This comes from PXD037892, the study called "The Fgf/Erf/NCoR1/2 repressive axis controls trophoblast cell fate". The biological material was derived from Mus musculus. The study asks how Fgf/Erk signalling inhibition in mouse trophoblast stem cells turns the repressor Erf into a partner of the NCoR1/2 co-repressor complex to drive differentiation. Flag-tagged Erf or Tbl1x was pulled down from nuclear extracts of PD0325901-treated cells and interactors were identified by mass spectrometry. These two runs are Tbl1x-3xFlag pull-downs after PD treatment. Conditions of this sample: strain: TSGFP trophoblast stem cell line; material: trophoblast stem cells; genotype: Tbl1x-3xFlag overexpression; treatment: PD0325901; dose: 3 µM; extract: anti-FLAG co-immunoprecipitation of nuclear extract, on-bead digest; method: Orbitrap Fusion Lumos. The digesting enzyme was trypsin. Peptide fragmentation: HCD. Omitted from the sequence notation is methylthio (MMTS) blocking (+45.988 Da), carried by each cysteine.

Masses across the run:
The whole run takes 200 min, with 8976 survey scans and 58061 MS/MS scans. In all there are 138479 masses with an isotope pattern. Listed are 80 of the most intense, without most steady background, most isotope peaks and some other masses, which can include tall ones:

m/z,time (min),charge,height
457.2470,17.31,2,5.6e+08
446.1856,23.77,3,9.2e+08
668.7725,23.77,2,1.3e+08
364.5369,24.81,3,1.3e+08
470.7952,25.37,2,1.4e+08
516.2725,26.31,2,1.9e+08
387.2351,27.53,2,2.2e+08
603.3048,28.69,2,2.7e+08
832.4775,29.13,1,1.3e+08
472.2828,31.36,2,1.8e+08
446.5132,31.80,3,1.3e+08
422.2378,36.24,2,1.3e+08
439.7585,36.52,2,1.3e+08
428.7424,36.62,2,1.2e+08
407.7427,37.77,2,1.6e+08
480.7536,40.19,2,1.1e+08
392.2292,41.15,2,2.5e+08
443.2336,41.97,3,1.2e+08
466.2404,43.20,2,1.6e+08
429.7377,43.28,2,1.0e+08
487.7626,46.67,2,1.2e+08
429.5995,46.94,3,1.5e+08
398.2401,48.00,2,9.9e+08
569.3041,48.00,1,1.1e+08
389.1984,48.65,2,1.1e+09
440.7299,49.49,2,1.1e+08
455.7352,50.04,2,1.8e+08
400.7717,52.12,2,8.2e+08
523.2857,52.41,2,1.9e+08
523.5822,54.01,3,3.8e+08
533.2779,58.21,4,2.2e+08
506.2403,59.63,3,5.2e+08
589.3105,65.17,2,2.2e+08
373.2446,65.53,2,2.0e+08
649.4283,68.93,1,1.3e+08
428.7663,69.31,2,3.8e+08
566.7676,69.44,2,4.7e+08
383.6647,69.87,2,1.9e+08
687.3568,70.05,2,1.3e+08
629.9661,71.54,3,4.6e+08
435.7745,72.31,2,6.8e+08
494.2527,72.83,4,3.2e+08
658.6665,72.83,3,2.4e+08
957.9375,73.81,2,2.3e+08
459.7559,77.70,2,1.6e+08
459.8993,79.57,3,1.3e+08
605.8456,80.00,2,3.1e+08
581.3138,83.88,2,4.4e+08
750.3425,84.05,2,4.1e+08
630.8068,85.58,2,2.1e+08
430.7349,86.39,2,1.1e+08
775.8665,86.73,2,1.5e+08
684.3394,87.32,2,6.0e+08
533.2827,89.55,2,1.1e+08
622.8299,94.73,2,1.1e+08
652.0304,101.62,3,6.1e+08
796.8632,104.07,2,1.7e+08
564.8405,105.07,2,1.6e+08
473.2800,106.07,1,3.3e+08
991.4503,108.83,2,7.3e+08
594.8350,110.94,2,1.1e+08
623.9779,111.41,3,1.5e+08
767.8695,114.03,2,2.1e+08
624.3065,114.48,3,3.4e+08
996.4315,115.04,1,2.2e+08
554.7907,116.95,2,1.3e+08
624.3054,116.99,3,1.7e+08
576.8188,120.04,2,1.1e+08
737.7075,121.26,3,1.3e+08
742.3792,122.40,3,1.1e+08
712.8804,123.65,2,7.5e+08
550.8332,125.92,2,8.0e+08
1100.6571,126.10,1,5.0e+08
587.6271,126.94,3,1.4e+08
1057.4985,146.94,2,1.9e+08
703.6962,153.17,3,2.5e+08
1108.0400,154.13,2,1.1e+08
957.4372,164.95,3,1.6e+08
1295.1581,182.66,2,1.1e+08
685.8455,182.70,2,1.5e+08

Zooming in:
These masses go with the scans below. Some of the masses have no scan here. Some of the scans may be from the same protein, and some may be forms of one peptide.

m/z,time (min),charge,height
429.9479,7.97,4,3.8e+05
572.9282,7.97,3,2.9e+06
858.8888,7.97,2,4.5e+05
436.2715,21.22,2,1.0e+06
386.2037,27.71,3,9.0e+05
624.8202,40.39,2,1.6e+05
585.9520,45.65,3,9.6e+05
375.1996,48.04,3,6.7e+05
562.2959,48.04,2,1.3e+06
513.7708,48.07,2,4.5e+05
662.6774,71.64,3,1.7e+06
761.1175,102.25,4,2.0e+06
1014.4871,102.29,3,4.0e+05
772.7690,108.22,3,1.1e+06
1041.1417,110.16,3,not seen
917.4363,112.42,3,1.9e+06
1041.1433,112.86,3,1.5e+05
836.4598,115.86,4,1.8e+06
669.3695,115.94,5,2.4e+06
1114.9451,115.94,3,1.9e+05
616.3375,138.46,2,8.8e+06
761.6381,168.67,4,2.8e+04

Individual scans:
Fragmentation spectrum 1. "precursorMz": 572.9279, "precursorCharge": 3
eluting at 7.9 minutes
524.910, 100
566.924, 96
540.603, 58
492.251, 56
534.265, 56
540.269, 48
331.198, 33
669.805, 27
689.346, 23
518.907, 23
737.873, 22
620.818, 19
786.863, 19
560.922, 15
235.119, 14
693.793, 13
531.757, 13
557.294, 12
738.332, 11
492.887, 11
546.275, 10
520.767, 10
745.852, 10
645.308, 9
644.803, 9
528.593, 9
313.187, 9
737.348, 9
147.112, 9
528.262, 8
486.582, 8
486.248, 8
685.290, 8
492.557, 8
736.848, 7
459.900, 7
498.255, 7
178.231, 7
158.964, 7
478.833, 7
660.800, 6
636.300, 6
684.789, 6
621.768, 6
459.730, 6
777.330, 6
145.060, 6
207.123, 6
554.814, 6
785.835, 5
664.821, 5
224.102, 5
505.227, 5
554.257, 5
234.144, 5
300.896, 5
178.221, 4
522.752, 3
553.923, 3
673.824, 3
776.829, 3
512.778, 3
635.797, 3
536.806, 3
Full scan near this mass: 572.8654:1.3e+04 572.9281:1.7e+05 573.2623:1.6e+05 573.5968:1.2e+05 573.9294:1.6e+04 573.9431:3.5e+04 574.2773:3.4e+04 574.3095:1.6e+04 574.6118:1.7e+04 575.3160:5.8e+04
Ranking:
1. GSPHSEGGKRS(+79.97)PEPSK (very likely)
Source protein: Nuclear receptor corepressor 2 (Ncor2, Q9WU42)
Peak annotations: 524.910 y14(3+), 566.924 p-18(3+), 540.603 p-98(3+) iso1, 540.269 p-98(3+), 331.198 y3, 669.805 y12(2+), 689.346 y13-98(2+), 737.873 y14-98(2+), 620.818 y12-98(2+), 786.863 y14(2+), 235.119 internal-PH, 693.793 b13(2+), 531.757 b11-98(2+), 557.294 y5, 738.332 y13(2+), 492.887 y13(3+) iso1, 645.308 b13-98(2+) iso1, 644.803 b13-98(2+), 313.187 y3-18, 737.348 b15-98(2+) iso1, 147.112 y1, 685.290 b13-18(2+) iso1, 492.557 y13(3+), 736.848 b15-98(2+), 660.800 y12-18(2+), 684.789 b13-18(2+), 145.060 b2, 207.123 internal-PH-28, 785.835 b15(2+), 224.102 b3-18, 554.257 y15(3+) iso1, 234.144 y2, 553.923 y15(3+), 776.829 b15-18(2+), 512.778 y10-98(2+)

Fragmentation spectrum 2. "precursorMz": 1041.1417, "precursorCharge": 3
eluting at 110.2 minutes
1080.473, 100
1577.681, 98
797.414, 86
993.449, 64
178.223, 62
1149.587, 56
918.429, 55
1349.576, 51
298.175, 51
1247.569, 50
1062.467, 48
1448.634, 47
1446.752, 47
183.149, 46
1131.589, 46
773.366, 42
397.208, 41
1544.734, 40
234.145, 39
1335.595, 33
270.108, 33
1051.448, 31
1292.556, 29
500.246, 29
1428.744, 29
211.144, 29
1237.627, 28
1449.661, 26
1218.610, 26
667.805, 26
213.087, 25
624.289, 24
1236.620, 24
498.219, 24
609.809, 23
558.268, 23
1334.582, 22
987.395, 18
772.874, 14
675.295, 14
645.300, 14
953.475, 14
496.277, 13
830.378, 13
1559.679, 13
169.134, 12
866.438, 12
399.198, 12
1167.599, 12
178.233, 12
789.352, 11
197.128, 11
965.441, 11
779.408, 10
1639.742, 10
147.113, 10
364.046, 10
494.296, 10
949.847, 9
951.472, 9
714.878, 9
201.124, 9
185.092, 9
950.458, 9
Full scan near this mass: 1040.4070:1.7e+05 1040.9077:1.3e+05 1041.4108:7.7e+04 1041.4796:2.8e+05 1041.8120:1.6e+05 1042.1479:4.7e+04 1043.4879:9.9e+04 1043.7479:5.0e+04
Ranking:
1. SLGYHSGAGYSPDGVEPISPVSS(+79.97)PSLTHDK (very likely)
Source protein: Nuclear receptor corepressor 2 (Ncor2, Q9WU42)
Peak annotations: 1080.473 b11, 1577.681 b16, 797.414 y7, 993.449 b10, 1149.587 y11-98, 1349.576 b14, 298.175 internal-PIS, 1247.569 y11, 1062.467 b11-18, 1448.634 b15, 1446.752 y14-98, 183.149 internal-PI-28, 773.366 b8, 1544.734 y14, 270.108 internal-PDG, 1051.448 y9, 1292.556 b13, 500.246 y4, 211.144 internal-PI, 1237.627 y12-98 iso1, 667.805 y12(2+), 213.087 internal-PD, 624.289 y11(2+), 1236.620 y12-98, 498.219 internal-PDGVE, 558.268 b5, 772.874 y14(2+), 675.295 b14(2+), 645.300 b6, 953.475 y9-98, 830.378 b9, 1559.679 b16-18, 169.134 internal-PV-28, 866.438 y8-98, 399.198 y3, 789.352 b16(2+), 197.128 internal-PV, 779.408 y7-18, 147.113 y1, 494.296 internal-PISPV, 201.124 b2, 185.092 internal-SP

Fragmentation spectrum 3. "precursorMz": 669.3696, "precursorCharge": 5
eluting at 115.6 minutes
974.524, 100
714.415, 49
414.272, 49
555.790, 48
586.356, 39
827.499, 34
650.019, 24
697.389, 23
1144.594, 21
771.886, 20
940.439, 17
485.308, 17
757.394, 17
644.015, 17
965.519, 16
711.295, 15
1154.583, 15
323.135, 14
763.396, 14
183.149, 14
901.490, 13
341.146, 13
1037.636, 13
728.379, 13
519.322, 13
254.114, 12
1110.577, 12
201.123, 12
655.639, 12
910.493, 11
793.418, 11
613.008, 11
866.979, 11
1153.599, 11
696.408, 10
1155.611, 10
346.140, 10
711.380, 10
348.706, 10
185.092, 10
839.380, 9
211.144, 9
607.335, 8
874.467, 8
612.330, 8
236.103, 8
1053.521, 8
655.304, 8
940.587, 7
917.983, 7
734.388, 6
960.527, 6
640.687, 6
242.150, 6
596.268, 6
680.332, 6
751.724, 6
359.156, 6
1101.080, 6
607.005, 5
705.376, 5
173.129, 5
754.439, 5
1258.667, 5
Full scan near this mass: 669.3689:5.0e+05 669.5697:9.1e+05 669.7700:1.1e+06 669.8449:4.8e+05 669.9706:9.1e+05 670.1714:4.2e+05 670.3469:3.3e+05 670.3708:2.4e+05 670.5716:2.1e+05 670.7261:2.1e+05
Ranking:
1. LSAEAAHLPHLRPLPESQPSSSPLLQTAPGIK (very likely)
Source protein: Nuclear receptor corepressor 2 (Ncor2, Q9WU42)
Peak annotations: 974.524 b18(2+), 714.415 y7, 414.272 y4, 586.356 y6, 827.499 y8, 650.019 b18(3+), 697.389 b13(2+), 1144.594 b22-18(2+), 485.308 y5, 965.519 b18-18(2+), 183.149 internal-LP-28, 901.490 b17-18(2+), 1037.636 y10, 519.322 y10(2+), 201.123 b2, 910.493 b17(2+), 793.418 b8, 866.979 b16(2+), 1153.599 b22(2+), 696.408 y7-18, 711.380 b20(3+), 348.706 y7-18(2+), 185.092 internal-PS, 211.144 internal-LP, 607.335 b17(3+), 940.587 y9, 242.150 internal-LQ, 680.332 b7, 359.156 internal-SAEA, 1101.080 b21-18(2+), 173.129 a2, 1258.667 b24(2+)

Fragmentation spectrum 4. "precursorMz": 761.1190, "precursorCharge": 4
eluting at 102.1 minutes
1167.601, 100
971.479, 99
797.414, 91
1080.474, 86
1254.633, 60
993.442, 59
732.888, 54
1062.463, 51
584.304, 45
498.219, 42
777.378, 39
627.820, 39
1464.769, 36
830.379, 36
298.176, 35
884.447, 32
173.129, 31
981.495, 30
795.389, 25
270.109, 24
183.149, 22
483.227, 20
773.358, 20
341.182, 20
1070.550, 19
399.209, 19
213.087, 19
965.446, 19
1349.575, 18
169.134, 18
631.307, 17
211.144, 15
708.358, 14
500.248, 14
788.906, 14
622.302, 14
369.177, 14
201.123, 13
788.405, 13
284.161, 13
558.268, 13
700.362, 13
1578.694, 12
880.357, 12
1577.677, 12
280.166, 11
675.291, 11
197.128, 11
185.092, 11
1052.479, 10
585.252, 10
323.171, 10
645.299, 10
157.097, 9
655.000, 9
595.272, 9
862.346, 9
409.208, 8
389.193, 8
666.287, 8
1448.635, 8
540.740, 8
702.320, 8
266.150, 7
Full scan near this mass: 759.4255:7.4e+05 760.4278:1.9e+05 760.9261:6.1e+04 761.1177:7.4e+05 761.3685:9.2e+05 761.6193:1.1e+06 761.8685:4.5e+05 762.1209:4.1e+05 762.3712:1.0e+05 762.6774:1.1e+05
Compared with scan 2, the neutral mass is about 79.96 Da lighter. Recurring here: that scan's b10, b11, b14, b14(2+), b15, b16, y4 and y7. Shifted by that mass, divided by the ion's charge: scan 2's y9 to 971.479, y11 to 1167.601, y11(2+) to 584.304, y12(2+) to 627.820, y14 to 1464.769.
Ranking:
1. SLGYHSGAGYSPDGVEPISPVSSPSLTHDK (near certain)
Source protein: Nuclear receptor corepressor 2 (Ncor2, Q9WU42)
Peak annotations: 1167.601 y11, 971.479 y9, 797.414 y7, 1080.474 b11, 1254.633 y12, 993.442 b10, 732.888 y14(2+), 1062.463 b11-18, 584.304 y11(2+), 498.219 internal-PDGVE, 627.820 y12(2+), 1464.769 y14, 830.379 b9, 298.176 internal-PIS, 884.447 y8, 173.129 a2, 981.495 y19(2+), 270.109 internal-PDG, 183.149 internal-PI-28, 773.358 b8, 1070.550 y10, 399.209 y7(2+), 213.087 internal-PD, 965.446 a10, 1349.575 b14, 169.134 internal-PV-28, 211.144 internal-PI, 500.248 y4, 788.906 y15-18(2+) iso1, 369.177 internal-PDGV, 201.123 b2, 788.405 y15-18(2+), 284.161 internal-SPV, 558.268 b5, 700.362 y6, 1577.677 b16, 280.166 internal-PIS-18, 675.291 b14(2+), 197.128 internal-PV, 185.092 internal-SP, 1052.479 a11, 645.299 b6, 157.097 internal-GV, 595.272 internal-PDGVEP, 666.287 b14-18(2+), 1448.635 b15, 540.740 b11(2+), 702.320 b7, 266.150 internal-SPV-18

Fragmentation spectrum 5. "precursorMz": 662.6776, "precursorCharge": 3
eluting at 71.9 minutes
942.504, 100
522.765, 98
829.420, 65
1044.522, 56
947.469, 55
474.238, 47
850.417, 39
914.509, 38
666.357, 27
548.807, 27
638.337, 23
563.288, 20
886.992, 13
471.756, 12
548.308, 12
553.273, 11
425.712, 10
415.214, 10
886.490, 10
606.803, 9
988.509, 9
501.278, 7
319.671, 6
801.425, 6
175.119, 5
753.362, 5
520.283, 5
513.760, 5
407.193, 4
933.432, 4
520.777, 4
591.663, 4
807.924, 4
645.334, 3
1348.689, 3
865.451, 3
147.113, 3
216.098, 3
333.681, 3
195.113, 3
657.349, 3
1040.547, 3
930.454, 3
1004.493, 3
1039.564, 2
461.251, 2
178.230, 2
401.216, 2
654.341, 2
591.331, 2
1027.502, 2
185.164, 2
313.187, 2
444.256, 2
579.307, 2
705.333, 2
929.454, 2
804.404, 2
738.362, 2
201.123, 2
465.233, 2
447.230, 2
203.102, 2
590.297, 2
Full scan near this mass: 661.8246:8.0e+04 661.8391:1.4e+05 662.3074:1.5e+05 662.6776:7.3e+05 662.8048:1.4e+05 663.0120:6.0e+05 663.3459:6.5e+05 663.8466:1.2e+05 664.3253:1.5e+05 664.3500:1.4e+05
Ranking:
1. RPPSDLYLPPPDHGTPAR (near certain)
Source protein: Nuclear receptor corepressor 2 (Ncor2, Q9WU42)
Peak annotations: 942.504 b8, 522.765 y10(2+), 829.420 b7, 1044.522 y10, 947.469 y9, 474.238 y9(2+), 850.417 y8, 914.509 a8, 666.357 b6, 638.337 y6, 471.756 b8(2+), 553.273 b5, 425.712 y8(2+), 415.214 b7(2+), 501.278 y5, 319.671 y6(2+), 801.425 a7, 175.119 y1, 753.362 y7, 520.283 b9(2+), 513.760 y10-18(2+), 407.193 internal-PPPD, 1348.689 b12, 333.681 b6(2+), 195.113 internal-PP, 1039.564 b9, 1027.502 y10-17, 444.256 y4, 579.307 y11(2+), 929.454 y9-18, 465.233 y9-18(2+)

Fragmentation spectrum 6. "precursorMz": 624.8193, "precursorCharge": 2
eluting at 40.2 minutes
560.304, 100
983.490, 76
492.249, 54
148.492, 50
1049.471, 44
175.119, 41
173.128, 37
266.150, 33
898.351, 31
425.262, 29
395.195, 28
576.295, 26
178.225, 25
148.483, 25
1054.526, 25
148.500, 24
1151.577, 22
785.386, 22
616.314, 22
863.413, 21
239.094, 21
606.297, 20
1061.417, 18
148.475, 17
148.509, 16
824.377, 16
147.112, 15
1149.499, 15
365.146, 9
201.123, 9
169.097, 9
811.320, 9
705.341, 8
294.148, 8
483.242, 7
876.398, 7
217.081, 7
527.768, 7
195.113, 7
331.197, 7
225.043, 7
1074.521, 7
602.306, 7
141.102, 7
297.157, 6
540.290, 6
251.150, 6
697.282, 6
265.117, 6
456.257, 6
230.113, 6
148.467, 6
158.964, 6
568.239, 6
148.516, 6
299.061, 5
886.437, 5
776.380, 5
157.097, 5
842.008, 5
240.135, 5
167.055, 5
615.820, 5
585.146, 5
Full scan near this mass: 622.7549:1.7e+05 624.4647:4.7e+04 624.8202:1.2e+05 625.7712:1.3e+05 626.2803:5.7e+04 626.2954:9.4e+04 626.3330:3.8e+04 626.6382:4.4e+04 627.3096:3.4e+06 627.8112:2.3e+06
Ranking:
1. PPAPTSASDLHR (near certain)
Source protein: Nuclear receptor corepressor 2 (Ncor2, Q9WU42)
Peak annotations: 983.490 y9, 492.249 y9(2+), 175.119 y1, 266.150 b3, 425.262 y3, 576.295 y11(2+), 1054.526 y10, 1151.577 y11, 785.386 y7, 824.377 b9, 483.242 y9-18(2+), 527.768 y10(2+), 195.113 b2, 1074.521 b11, 540.290 y4, 886.437 y8, 615.820 p-18(2+)

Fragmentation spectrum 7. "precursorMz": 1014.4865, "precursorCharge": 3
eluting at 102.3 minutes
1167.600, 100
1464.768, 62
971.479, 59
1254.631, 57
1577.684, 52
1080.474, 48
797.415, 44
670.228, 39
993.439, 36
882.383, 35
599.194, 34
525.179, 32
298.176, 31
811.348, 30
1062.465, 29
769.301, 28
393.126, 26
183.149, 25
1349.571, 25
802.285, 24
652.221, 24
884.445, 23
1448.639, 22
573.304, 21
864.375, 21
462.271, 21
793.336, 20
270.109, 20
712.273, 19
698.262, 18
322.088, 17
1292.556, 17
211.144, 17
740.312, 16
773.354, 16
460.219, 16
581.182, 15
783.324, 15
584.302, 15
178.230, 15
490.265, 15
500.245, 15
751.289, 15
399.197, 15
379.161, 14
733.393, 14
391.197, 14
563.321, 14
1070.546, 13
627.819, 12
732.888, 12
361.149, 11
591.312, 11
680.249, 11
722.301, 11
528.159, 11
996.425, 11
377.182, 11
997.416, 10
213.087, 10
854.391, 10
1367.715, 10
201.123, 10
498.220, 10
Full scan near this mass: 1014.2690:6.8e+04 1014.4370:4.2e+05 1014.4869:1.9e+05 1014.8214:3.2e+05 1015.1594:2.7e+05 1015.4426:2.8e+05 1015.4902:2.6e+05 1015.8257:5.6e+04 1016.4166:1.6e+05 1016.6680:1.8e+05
The same neutral mass as scan 4, in a different charge state and at about the same time. Shared peaks include scan 4's y9, y10, y11, y11(2+), y12, y12(2+), y14 and y14(2+).
Ranking:
1. SLGYHSGAGYSPDGVEPISPVSSPSLTHDK (near certain)
Source protein: Nuclear receptor corepressor 2 (Ncor2, Q9WU42)
Peak annotations: 1167.600 y11, 1464.768 y14, 971.479 y9, 1254.631 y12, 1577.684 b16, 1080.474 b11, 797.415 y7, 993.439 b10, 298.176 internal-PIS, 1062.465 b11-18, 183.149 internal-PI-28, 1349.571 b14, 884.445 y8, 1448.639 b15, 270.109 internal-PDG, 1292.556 b13, 211.144 internal-PI, 773.354 b8, 584.302 y11(2+), 500.245 y4, 399.197 y3, 379.161 internal-AGYS, 733.393 y14(2+) iso1, 1070.546 y10, 627.819 y12(2+), 732.888 y14(2+), 213.087 internal-PD, 1367.715 y13, 201.123 b2, 498.220 internal-PDGVE

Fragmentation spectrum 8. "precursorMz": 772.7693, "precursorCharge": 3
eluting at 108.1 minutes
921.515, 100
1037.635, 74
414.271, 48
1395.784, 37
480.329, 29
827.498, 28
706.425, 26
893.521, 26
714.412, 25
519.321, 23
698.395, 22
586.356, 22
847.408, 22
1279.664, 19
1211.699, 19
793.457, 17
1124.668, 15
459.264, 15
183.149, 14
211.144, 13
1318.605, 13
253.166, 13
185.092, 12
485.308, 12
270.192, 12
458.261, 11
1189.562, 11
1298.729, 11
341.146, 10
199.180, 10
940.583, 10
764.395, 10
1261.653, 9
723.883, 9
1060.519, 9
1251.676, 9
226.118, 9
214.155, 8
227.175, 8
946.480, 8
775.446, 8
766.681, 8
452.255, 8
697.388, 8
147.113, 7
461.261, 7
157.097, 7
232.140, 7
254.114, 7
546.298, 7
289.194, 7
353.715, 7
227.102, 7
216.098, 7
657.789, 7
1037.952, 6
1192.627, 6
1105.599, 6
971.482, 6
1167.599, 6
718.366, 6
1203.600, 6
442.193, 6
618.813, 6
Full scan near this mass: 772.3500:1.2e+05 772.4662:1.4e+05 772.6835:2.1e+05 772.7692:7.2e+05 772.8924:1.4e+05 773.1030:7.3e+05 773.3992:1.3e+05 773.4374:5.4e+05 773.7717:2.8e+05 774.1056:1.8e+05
Relative to scan 3, this peptide measures about 1026.53 Da lighter. Recurring here: that scan's y4, y5, y6, y7, y8, y9, y10 and y10(2+). Moved by the same mass, divided by the ion's charge: scan 3's b16(2+) to 353.715 (b6(2+) here), b18(2+) to 461.261 (b8(2+) here).
Ranking:
1. LRPLPESQPSSSPLLQTAPGIK (near certain)
Source protein: Nuclear receptor corepressor 2 (Ncor2, Q9WU42)
Peak annotations: 921.515 b8, 1037.635 y10, 414.271 y4, 1395.784 y14, 480.329 b4, 827.498 y8, 706.425 b6, 893.521 a8, 714.412 y7, 519.321 y10(2+), 698.395 y14(2+), 586.356 y6, 1279.664 b12, 1211.699 y12, 793.457 b7, 1124.668 y11, 183.149 internal-PL-28, 211.144 internal-PL, 253.166 b2-17, 185.092 internal-PS, 485.308 y5, 270.192 b2, 1298.729 y13, 199.180 internal-LL-28, 940.583 y9, 1261.653 b12-18, 1251.676 a12, 226.118 internal-QP, 227.175 internal-LL, 775.446 b7-18, 452.255 b8-18(2+), 697.388 y7-17, 147.113 y1, 461.261 b8(2+), 157.097 internal-PS-28, 289.194 b5(2+), 353.715 b6(2+), 227.102 internal-PE, 216.098 internal-SQ, 1192.627 b11, 1105.599 b10, 442.193 internal-PESQ

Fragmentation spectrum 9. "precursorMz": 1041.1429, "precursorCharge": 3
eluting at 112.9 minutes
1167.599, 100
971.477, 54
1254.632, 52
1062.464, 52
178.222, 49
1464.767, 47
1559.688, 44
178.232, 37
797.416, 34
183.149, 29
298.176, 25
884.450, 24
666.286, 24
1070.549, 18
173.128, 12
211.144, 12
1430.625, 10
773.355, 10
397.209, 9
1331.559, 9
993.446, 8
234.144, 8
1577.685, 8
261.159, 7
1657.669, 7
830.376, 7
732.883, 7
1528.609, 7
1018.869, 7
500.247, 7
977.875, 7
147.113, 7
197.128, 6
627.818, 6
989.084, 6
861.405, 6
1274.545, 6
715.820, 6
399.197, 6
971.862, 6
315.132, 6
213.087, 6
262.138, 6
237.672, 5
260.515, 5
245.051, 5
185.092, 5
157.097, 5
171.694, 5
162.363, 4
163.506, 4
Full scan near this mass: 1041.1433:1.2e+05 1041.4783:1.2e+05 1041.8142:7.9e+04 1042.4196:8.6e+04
The same precursor as scan 2, but 3 min later. A modification may sit on another residue here, which would move the fragments between the two sites. Recurring here: scan 2's b8, b9, b10, y1, y3, y4 and y7.
Ranking:
1. SLGYHSGAGYS(+79.97)PDGVEPISPVSSPSLTHDK (very likely)
Source protein: Nuclear receptor corepressor 2 (Ncor2, Q9WU42)
Peak annotations: 1167.599 y11, 971.477 y9, 1254.632 y12, 1062.464 b11-98, 1464.767 y14, 1559.688 b16-98, 797.416 y7, 183.149 internal-PI-28, 298.176 internal-PIS, 884.450 y8, 666.286 b14-98(2+), 1070.549 y10, 173.128 a2, 211.144 internal-PI, 1430.625 b28(2+), 773.355 b8, 1331.559 b14-98, 993.446 b10, 1657.669 b16, 830.376 b9, 732.883 y14(2+), 1528.609 b15, 500.247 y4, 147.113 y1, 197.128 internal-PV, 627.818 y12(2+), 1274.545 b13-98, 715.820 b15-98(2+), 399.197 y3, 213.087 internal-PD, 262.138 y2, 185.092 internal-SP, 157.097 internal-GV

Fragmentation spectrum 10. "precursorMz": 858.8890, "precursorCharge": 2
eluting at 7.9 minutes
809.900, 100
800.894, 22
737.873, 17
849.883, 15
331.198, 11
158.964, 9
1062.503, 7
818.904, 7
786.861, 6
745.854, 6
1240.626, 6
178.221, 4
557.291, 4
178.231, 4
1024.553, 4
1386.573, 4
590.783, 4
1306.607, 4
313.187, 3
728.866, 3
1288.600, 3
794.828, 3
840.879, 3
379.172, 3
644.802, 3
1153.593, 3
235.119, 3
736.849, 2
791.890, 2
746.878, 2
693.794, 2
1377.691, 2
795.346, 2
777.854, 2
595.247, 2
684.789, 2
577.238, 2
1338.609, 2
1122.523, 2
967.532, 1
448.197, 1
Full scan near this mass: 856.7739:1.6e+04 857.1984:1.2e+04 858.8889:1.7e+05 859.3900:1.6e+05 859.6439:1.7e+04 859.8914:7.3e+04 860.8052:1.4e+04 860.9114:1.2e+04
The same neutral mass as scan 1, at another charge and at about the same time. Recurring here: that scan's b13(2+), y3, y5 and y14(2+).
Ranking:
1. GSPHSEGGKRS(+79.97)PEPSK (very likely)
Source protein: Nuclear receptor corepressor 2 (Ncor2, Q9WU42)
Peak annotations: 809.900 p-98(2+), 737.873 y14-98(2+), 849.883 p-18(2+), 331.198 y3, 1062.503 b11-98, 786.861 y14(2+), 1240.626 y12-98, 557.291 y5, 1024.553 y10-98, 1386.573 b13, 313.187 y3-18, 1288.600 b13-98, 379.172 b4, 644.802 b13-98(2+), 1153.593 y11-98, 235.119 internal-PH, 736.849 b15-98(2+), 693.794 b13(2+), 1377.691 y13-98, 777.854 y14-18(2+), 595.247 b6, 684.789 b13-18(2+), 577.238 b6-18, 1338.609 y12, 1122.523 y10, 967.532 y9-98, 448.197 b5-18

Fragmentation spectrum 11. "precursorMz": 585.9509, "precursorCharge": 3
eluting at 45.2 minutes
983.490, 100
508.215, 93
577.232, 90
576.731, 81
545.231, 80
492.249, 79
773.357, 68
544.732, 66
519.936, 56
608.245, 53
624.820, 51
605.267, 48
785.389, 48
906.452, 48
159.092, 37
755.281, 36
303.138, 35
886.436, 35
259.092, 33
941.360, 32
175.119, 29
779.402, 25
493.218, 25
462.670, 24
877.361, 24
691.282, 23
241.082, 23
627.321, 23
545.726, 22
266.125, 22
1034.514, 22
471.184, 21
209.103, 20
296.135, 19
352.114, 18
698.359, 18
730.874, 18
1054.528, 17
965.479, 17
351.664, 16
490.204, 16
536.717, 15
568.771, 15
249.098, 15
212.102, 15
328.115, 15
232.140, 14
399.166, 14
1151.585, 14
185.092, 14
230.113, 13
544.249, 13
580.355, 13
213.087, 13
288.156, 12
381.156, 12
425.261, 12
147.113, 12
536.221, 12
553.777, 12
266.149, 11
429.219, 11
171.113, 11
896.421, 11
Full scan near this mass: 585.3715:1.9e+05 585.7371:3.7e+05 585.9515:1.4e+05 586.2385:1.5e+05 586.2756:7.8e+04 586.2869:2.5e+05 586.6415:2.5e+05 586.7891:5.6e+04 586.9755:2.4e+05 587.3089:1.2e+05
Against scan 6, the neutral mass is about 507.21 Da heavier. Recurring here: that scan's y1, y3, y7, y8, y9, y9(2+), y10 and y11. Shifted by that mass: scan 6's b3 to 773.357 (b8 here).
Ranking:
1. HASPDPPAPTSASDLHR (near certain)
Source protein: Nuclear receptor corepressor 2 (Ncor2, Q9WU42)
Peak annotations: 983.490 y9, 508.215 b5, 492.249 y9(2+), 773.357 b8, 624.820 y12(2+), 605.267 b6, 785.389 y7, 303.138 b6(2+), 886.436 y8, 175.119 y1, 627.321 y5, 209.103 b2, 296.135 b3, 698.359 y6, 1054.528 y10, 965.479 y9-18, 351.664 b7(2+), 490.204 b5-18, 1151.585 y11, 185.092 internal-SP, 213.087 internal-PD, 425.261 y3, 266.149 internal-PPA

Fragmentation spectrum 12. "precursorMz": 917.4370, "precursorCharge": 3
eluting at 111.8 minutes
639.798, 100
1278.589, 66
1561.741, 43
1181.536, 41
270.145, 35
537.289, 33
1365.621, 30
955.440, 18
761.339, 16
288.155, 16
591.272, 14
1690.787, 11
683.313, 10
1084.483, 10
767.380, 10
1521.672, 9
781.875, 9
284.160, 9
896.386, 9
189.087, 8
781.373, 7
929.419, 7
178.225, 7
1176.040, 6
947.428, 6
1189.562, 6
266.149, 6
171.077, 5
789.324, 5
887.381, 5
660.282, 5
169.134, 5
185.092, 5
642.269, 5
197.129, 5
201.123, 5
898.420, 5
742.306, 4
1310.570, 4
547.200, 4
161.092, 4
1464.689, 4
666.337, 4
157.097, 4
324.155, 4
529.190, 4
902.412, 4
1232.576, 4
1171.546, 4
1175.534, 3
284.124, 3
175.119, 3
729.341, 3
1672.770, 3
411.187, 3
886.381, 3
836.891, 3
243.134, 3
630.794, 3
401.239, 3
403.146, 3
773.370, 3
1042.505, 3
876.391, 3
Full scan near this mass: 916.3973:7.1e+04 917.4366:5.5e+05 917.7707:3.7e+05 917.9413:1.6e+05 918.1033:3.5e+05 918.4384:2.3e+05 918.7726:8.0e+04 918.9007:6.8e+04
Ranking:
1. TSVLGSSEDAIEPVSPPEGMTEPGHAR (near certain)
Source protein: Nuclear receptor corepressor 2 (Ncor2, Q9WU42)
Peak annotations: 639.798 y12(2+), 1278.589 y12, 1561.741 y15, 1181.536 y11, 270.145 b3-18, 537.289 y5, 1365.621 y13, 955.440 y9, 288.155 b3, 591.272 y11(2+), 1690.787 y16, 683.313 y13(2+), 1084.483 y10, 767.380 y7, 781.875 y15(2+) iso1, 284.160 internal-PVS, 189.087 b2, 781.373 y15(2+), 929.419 b10-18, 1176.040 y23(2+) iso1, 947.428 b10, 1189.562 b12, 266.149 internal-PVS-18, 171.077 b2-18, 169.134 internal-PV-28, 185.092 internal-SP, 197.129 internal-PV, 898.420 y8, 161.092 a2, 1464.689 y14, 666.337 y6, 157.097 internal-SP-28, 324.155 internal-PPE, 1171.546 b12-18, 1175.534 y23(2+), 284.124 internal-PEG, 175.119 y1, 1672.770 y16-18, 411.187 internal-SPPE, 836.891 y16-18(2+), 243.134 internal-IE, 630.794 y12-18(2+), 401.239 b4, 403.146 internal-SEDA, 1042.505 b11-18, 876.391 b9

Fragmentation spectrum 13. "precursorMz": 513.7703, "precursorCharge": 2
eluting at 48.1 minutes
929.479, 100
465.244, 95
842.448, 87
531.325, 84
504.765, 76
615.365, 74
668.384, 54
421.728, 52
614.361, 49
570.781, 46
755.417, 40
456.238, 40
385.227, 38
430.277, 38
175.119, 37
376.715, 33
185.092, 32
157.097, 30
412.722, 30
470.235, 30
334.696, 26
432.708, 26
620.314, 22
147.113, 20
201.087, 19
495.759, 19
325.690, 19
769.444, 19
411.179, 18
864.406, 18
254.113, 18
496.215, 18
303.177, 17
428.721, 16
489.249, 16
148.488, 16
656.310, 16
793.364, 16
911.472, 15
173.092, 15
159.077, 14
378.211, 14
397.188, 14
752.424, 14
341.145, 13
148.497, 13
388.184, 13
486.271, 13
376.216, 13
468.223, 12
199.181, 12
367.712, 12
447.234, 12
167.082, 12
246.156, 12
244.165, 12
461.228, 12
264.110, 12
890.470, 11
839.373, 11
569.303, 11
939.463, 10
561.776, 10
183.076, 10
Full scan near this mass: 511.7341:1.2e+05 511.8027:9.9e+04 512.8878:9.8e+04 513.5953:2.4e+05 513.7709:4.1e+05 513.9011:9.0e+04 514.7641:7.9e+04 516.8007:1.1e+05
Ranking:
1. PSSSHTAIAR (near certain)
Source protein: Nuclear receptor corepressor 2 (Ncor2, Q9WU42)
Peak annotations: 929.479 y9, 465.244 y9(2+), 842.448 y8, 531.325 y5, 504.765 p-18(2+), 668.384 y6, 421.728 y8(2+), 755.417 y7, 456.238 y9-18(2+), 430.277 y4, 175.119 y1, 185.092 b2, 157.097 a2, 412.722 y8-18(2+), 334.696 y6(2+), 325.690 y6-18(2+), 254.113 b3-18, 496.215 b5, 911.472 y9-18, 173.092 internal-TA, 378.211 y7(2+), 341.145 b4-18, 468.223 a5, 167.082 b2-18, 246.156 y2

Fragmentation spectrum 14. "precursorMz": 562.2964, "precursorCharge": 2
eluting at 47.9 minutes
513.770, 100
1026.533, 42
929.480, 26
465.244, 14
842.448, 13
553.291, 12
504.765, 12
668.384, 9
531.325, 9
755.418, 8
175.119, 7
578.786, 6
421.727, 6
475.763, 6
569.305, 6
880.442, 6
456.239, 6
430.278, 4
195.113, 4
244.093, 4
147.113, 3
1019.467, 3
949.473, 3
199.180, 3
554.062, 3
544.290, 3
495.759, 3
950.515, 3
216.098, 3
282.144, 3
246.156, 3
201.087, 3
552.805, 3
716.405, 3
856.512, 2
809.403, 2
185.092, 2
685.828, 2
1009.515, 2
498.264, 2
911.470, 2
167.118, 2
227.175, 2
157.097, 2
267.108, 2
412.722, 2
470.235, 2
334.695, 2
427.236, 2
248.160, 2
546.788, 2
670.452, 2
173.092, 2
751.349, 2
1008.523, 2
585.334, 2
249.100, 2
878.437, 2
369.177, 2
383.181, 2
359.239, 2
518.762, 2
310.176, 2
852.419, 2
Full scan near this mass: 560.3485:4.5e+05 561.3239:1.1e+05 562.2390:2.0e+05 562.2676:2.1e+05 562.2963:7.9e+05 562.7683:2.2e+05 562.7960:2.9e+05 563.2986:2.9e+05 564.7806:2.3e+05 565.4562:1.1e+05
Compared with scan 13, this peptide measures about 97.05 Da heavier. The two peak together, so the shorter may have broken off the longer in the ion source. Recurring here: scan 13's y5, y6, y6(2+), y7, y8, y8(2+), y9 and y9(2+). Moved by the same mass: scan 13's b2 to 282.144 (b3 here).
Ranking:
1. PPSSSHTAIAR (near certain)
Source protein: Nuclear receptor corepressor 2 (Ncor2, Q9WU42)
Peak annotations: 513.770 y10(2+), 1026.533 y10, 929.480 y9, 465.244 y9(2+), 842.448 y8, 553.291 p-18(2+), 504.765 y10-18(2+), 668.384 y6, 531.325 y5, 755.418 y7, 175.119 y1, 421.727 y8(2+), 456.239 y9-18(2+), 430.278 y4, 195.113 b2, 949.473 b10, 282.144 b3, 246.156 y2, 185.092 internal-PS, 1009.515 y10-17, 911.470 y9-18, 167.118 a2, 157.097 internal-PS-28, 412.722 y8-18(2+), 334.695 y6(2+), 173.092 internal-TA, 1008.523 y10-18, 878.437 b9, 369.177 b4, 383.181 b8(2+), 359.239 y3

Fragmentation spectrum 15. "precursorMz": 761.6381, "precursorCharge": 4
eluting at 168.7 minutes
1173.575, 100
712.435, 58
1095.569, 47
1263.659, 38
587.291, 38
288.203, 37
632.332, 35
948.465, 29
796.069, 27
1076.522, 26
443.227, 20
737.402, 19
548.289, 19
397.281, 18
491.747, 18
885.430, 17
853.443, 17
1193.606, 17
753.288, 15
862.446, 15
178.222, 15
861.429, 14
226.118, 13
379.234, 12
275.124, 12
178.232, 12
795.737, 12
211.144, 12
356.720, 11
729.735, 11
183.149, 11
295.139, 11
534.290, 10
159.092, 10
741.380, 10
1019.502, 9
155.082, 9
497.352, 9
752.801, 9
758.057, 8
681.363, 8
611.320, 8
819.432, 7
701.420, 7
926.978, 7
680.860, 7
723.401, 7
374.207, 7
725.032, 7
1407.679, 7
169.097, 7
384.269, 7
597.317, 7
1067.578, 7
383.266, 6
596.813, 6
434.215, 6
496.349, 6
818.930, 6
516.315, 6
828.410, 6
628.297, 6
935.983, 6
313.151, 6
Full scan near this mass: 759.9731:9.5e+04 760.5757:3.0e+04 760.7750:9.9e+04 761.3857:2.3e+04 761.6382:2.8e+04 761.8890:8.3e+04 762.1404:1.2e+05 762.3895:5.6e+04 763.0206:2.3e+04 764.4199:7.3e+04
Ranking:
1. HHPQQLSGPLPAPLYSFPGASCPVLDLR (near certain)
Source protein: Nuclear receptor corepressor 2 (Ncor2, Q9WU42)
Peak annotations: 1173.575 y11, 712.435 y6, 1095.569 b10, 1263.659 b12, 587.291 y11(2+), 288.203 y2, 632.332 b12(2+), 948.465 y8, 1076.522 y10, 737.402 b14(2+), 548.289 b10(2+), 491.747 b9(2+), 885.430 b8, 853.443 b16-18(2+), 862.446 b16(2+), 861.429 y7, 226.118 internal-PQ, 379.234 internal-PLPA, 275.124 b2, 211.144 internal-PL, 356.720 y6(2+), 183.149 internal-PL-28, 741.380 b6, 1019.502 y9, 155.082 internal-GP, 681.363 b13(2+) iso1, 819.432 b15(2+) iso1, 926.978 b17-18(2+), 680.860 b13(2+), 374.207 internal-PLY, 1407.679 y13, 169.097 internal-PA, 597.317 b11(2+) iso1, 1067.578 a10, 596.813 b11(2+), 434.215 b8-18(2+), 818.930 b15(2+), 516.315 y4, 828.410 b7, 628.297 b5, 935.983 b17(2+), 313.151 internal-PGAS

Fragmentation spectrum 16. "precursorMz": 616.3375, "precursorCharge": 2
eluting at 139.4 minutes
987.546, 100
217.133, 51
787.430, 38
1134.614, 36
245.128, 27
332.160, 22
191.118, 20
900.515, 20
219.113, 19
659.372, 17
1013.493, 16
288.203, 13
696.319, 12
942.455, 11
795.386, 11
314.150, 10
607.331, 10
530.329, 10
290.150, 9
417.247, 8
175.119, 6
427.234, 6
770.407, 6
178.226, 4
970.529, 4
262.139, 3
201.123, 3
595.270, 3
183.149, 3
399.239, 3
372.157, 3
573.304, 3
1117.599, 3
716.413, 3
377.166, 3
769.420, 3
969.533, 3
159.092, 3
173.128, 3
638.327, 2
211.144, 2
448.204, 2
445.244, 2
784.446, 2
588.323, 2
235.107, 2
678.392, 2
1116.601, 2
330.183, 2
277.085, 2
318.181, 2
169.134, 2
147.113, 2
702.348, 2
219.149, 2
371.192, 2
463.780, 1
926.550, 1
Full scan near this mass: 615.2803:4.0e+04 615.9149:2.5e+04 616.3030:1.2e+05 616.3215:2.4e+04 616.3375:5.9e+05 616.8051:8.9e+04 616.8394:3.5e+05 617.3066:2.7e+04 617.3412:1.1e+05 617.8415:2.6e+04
Ranking:
1. PFSIQELELR (near certain)
Source protein: Nuclear receptor corepressor 2 (Ncor2, Q9WU42)
Peak annotations: 987.546 y8, 217.133 a2, 787.430 y6, 1134.614 y9, 245.128 b2, 332.160 b3, 900.515 y7, 659.372 y5, 288.203 y2, 314.150 b3-18, 607.331 p-18(2+), 530.329 y4, 417.247 y3, 175.119 y1, 427.234 b4-18, 770.407 y6-17, 970.529 y8-17, 201.123 internal-SI, 399.239 y3-18, 573.304 b5, 769.420 y6-18, 969.533 y8-18, 173.128 internal-SI-28, 445.244 b4, 235.107 internal-FS, 1116.601 y9-18, 702.348 b6, 371.192 internal-IQE

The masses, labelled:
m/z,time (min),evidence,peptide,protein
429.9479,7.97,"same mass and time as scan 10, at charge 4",GSPHSEGGKRS(+79.97)PEPSK,Ncor2
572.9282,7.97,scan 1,GSPHSEGGKRS(+79.97)PEPSK,Ncor2
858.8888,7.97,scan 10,GSPHSEGGKRS(+79.97)PEPSK,Ncor2
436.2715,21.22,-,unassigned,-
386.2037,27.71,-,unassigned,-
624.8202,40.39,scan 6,PPAPTSASDLHR,Ncor2
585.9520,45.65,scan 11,HASPDPPAPTSASDLHR,Ncor2
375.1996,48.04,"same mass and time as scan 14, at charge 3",PPSSSHTAIAR,Ncor2
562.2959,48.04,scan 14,PPSSSHTAIAR,Ncor2
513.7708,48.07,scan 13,PSSSHTAIAR,Ncor2
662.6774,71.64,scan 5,RPPSDLYLPPPDHGTPAR,Ncor2
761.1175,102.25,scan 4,SLGYHSGAGYSPDGVEPISPVSSPSLTHDK,Ncor2
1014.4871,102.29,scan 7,SLGYHSGAGYSPDGVEPISPVSSPSLTHDK,Ncor2
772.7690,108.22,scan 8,LRPLPESQPSSSPLLQTAPGIK,Ncor2
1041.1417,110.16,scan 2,SLGYHSGAGYSPDGVEPISPVSS(+79.97)PSLTHDK,Ncor2
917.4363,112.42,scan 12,TSVLGSSEDAIEPVSPPEGMTEPGHAR,Ncor2
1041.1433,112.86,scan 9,SLGYHSGAGYS(+79.97)PDGVEPISPVSSPSLTHDK,Ncor2
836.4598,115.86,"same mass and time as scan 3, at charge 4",LSAEAAHLPHLRPLPESQPSSSPLLQTAPGIK,Ncor2
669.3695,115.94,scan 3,LSAEAAHLPHLRPLPESQPSSSPLLQTAPGIK,Ncor2
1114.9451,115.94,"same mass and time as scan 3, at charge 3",LSAEAAHLPHLRPLPESQPSSSPLLQTAPGIK,Ncor2
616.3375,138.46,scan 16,PFSIQELELR,Ncor2
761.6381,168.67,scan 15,HHPQQLSGPLPAPLYSFPGASCPVLDLR,Ncor2

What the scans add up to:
- Scans 1, 2, 3, 4, 5, 6, 7, 8, 9, 10, 11, 12, 13, 14, 15 and 16: 12 peptides of Nuclear receptor corepressor 2 (Ncor2, Q9WU42). These scans cover residues 1941-1951, 1961-1977, 1984-2023, 2051-2082 and 2105-2193 of its 2472 residues.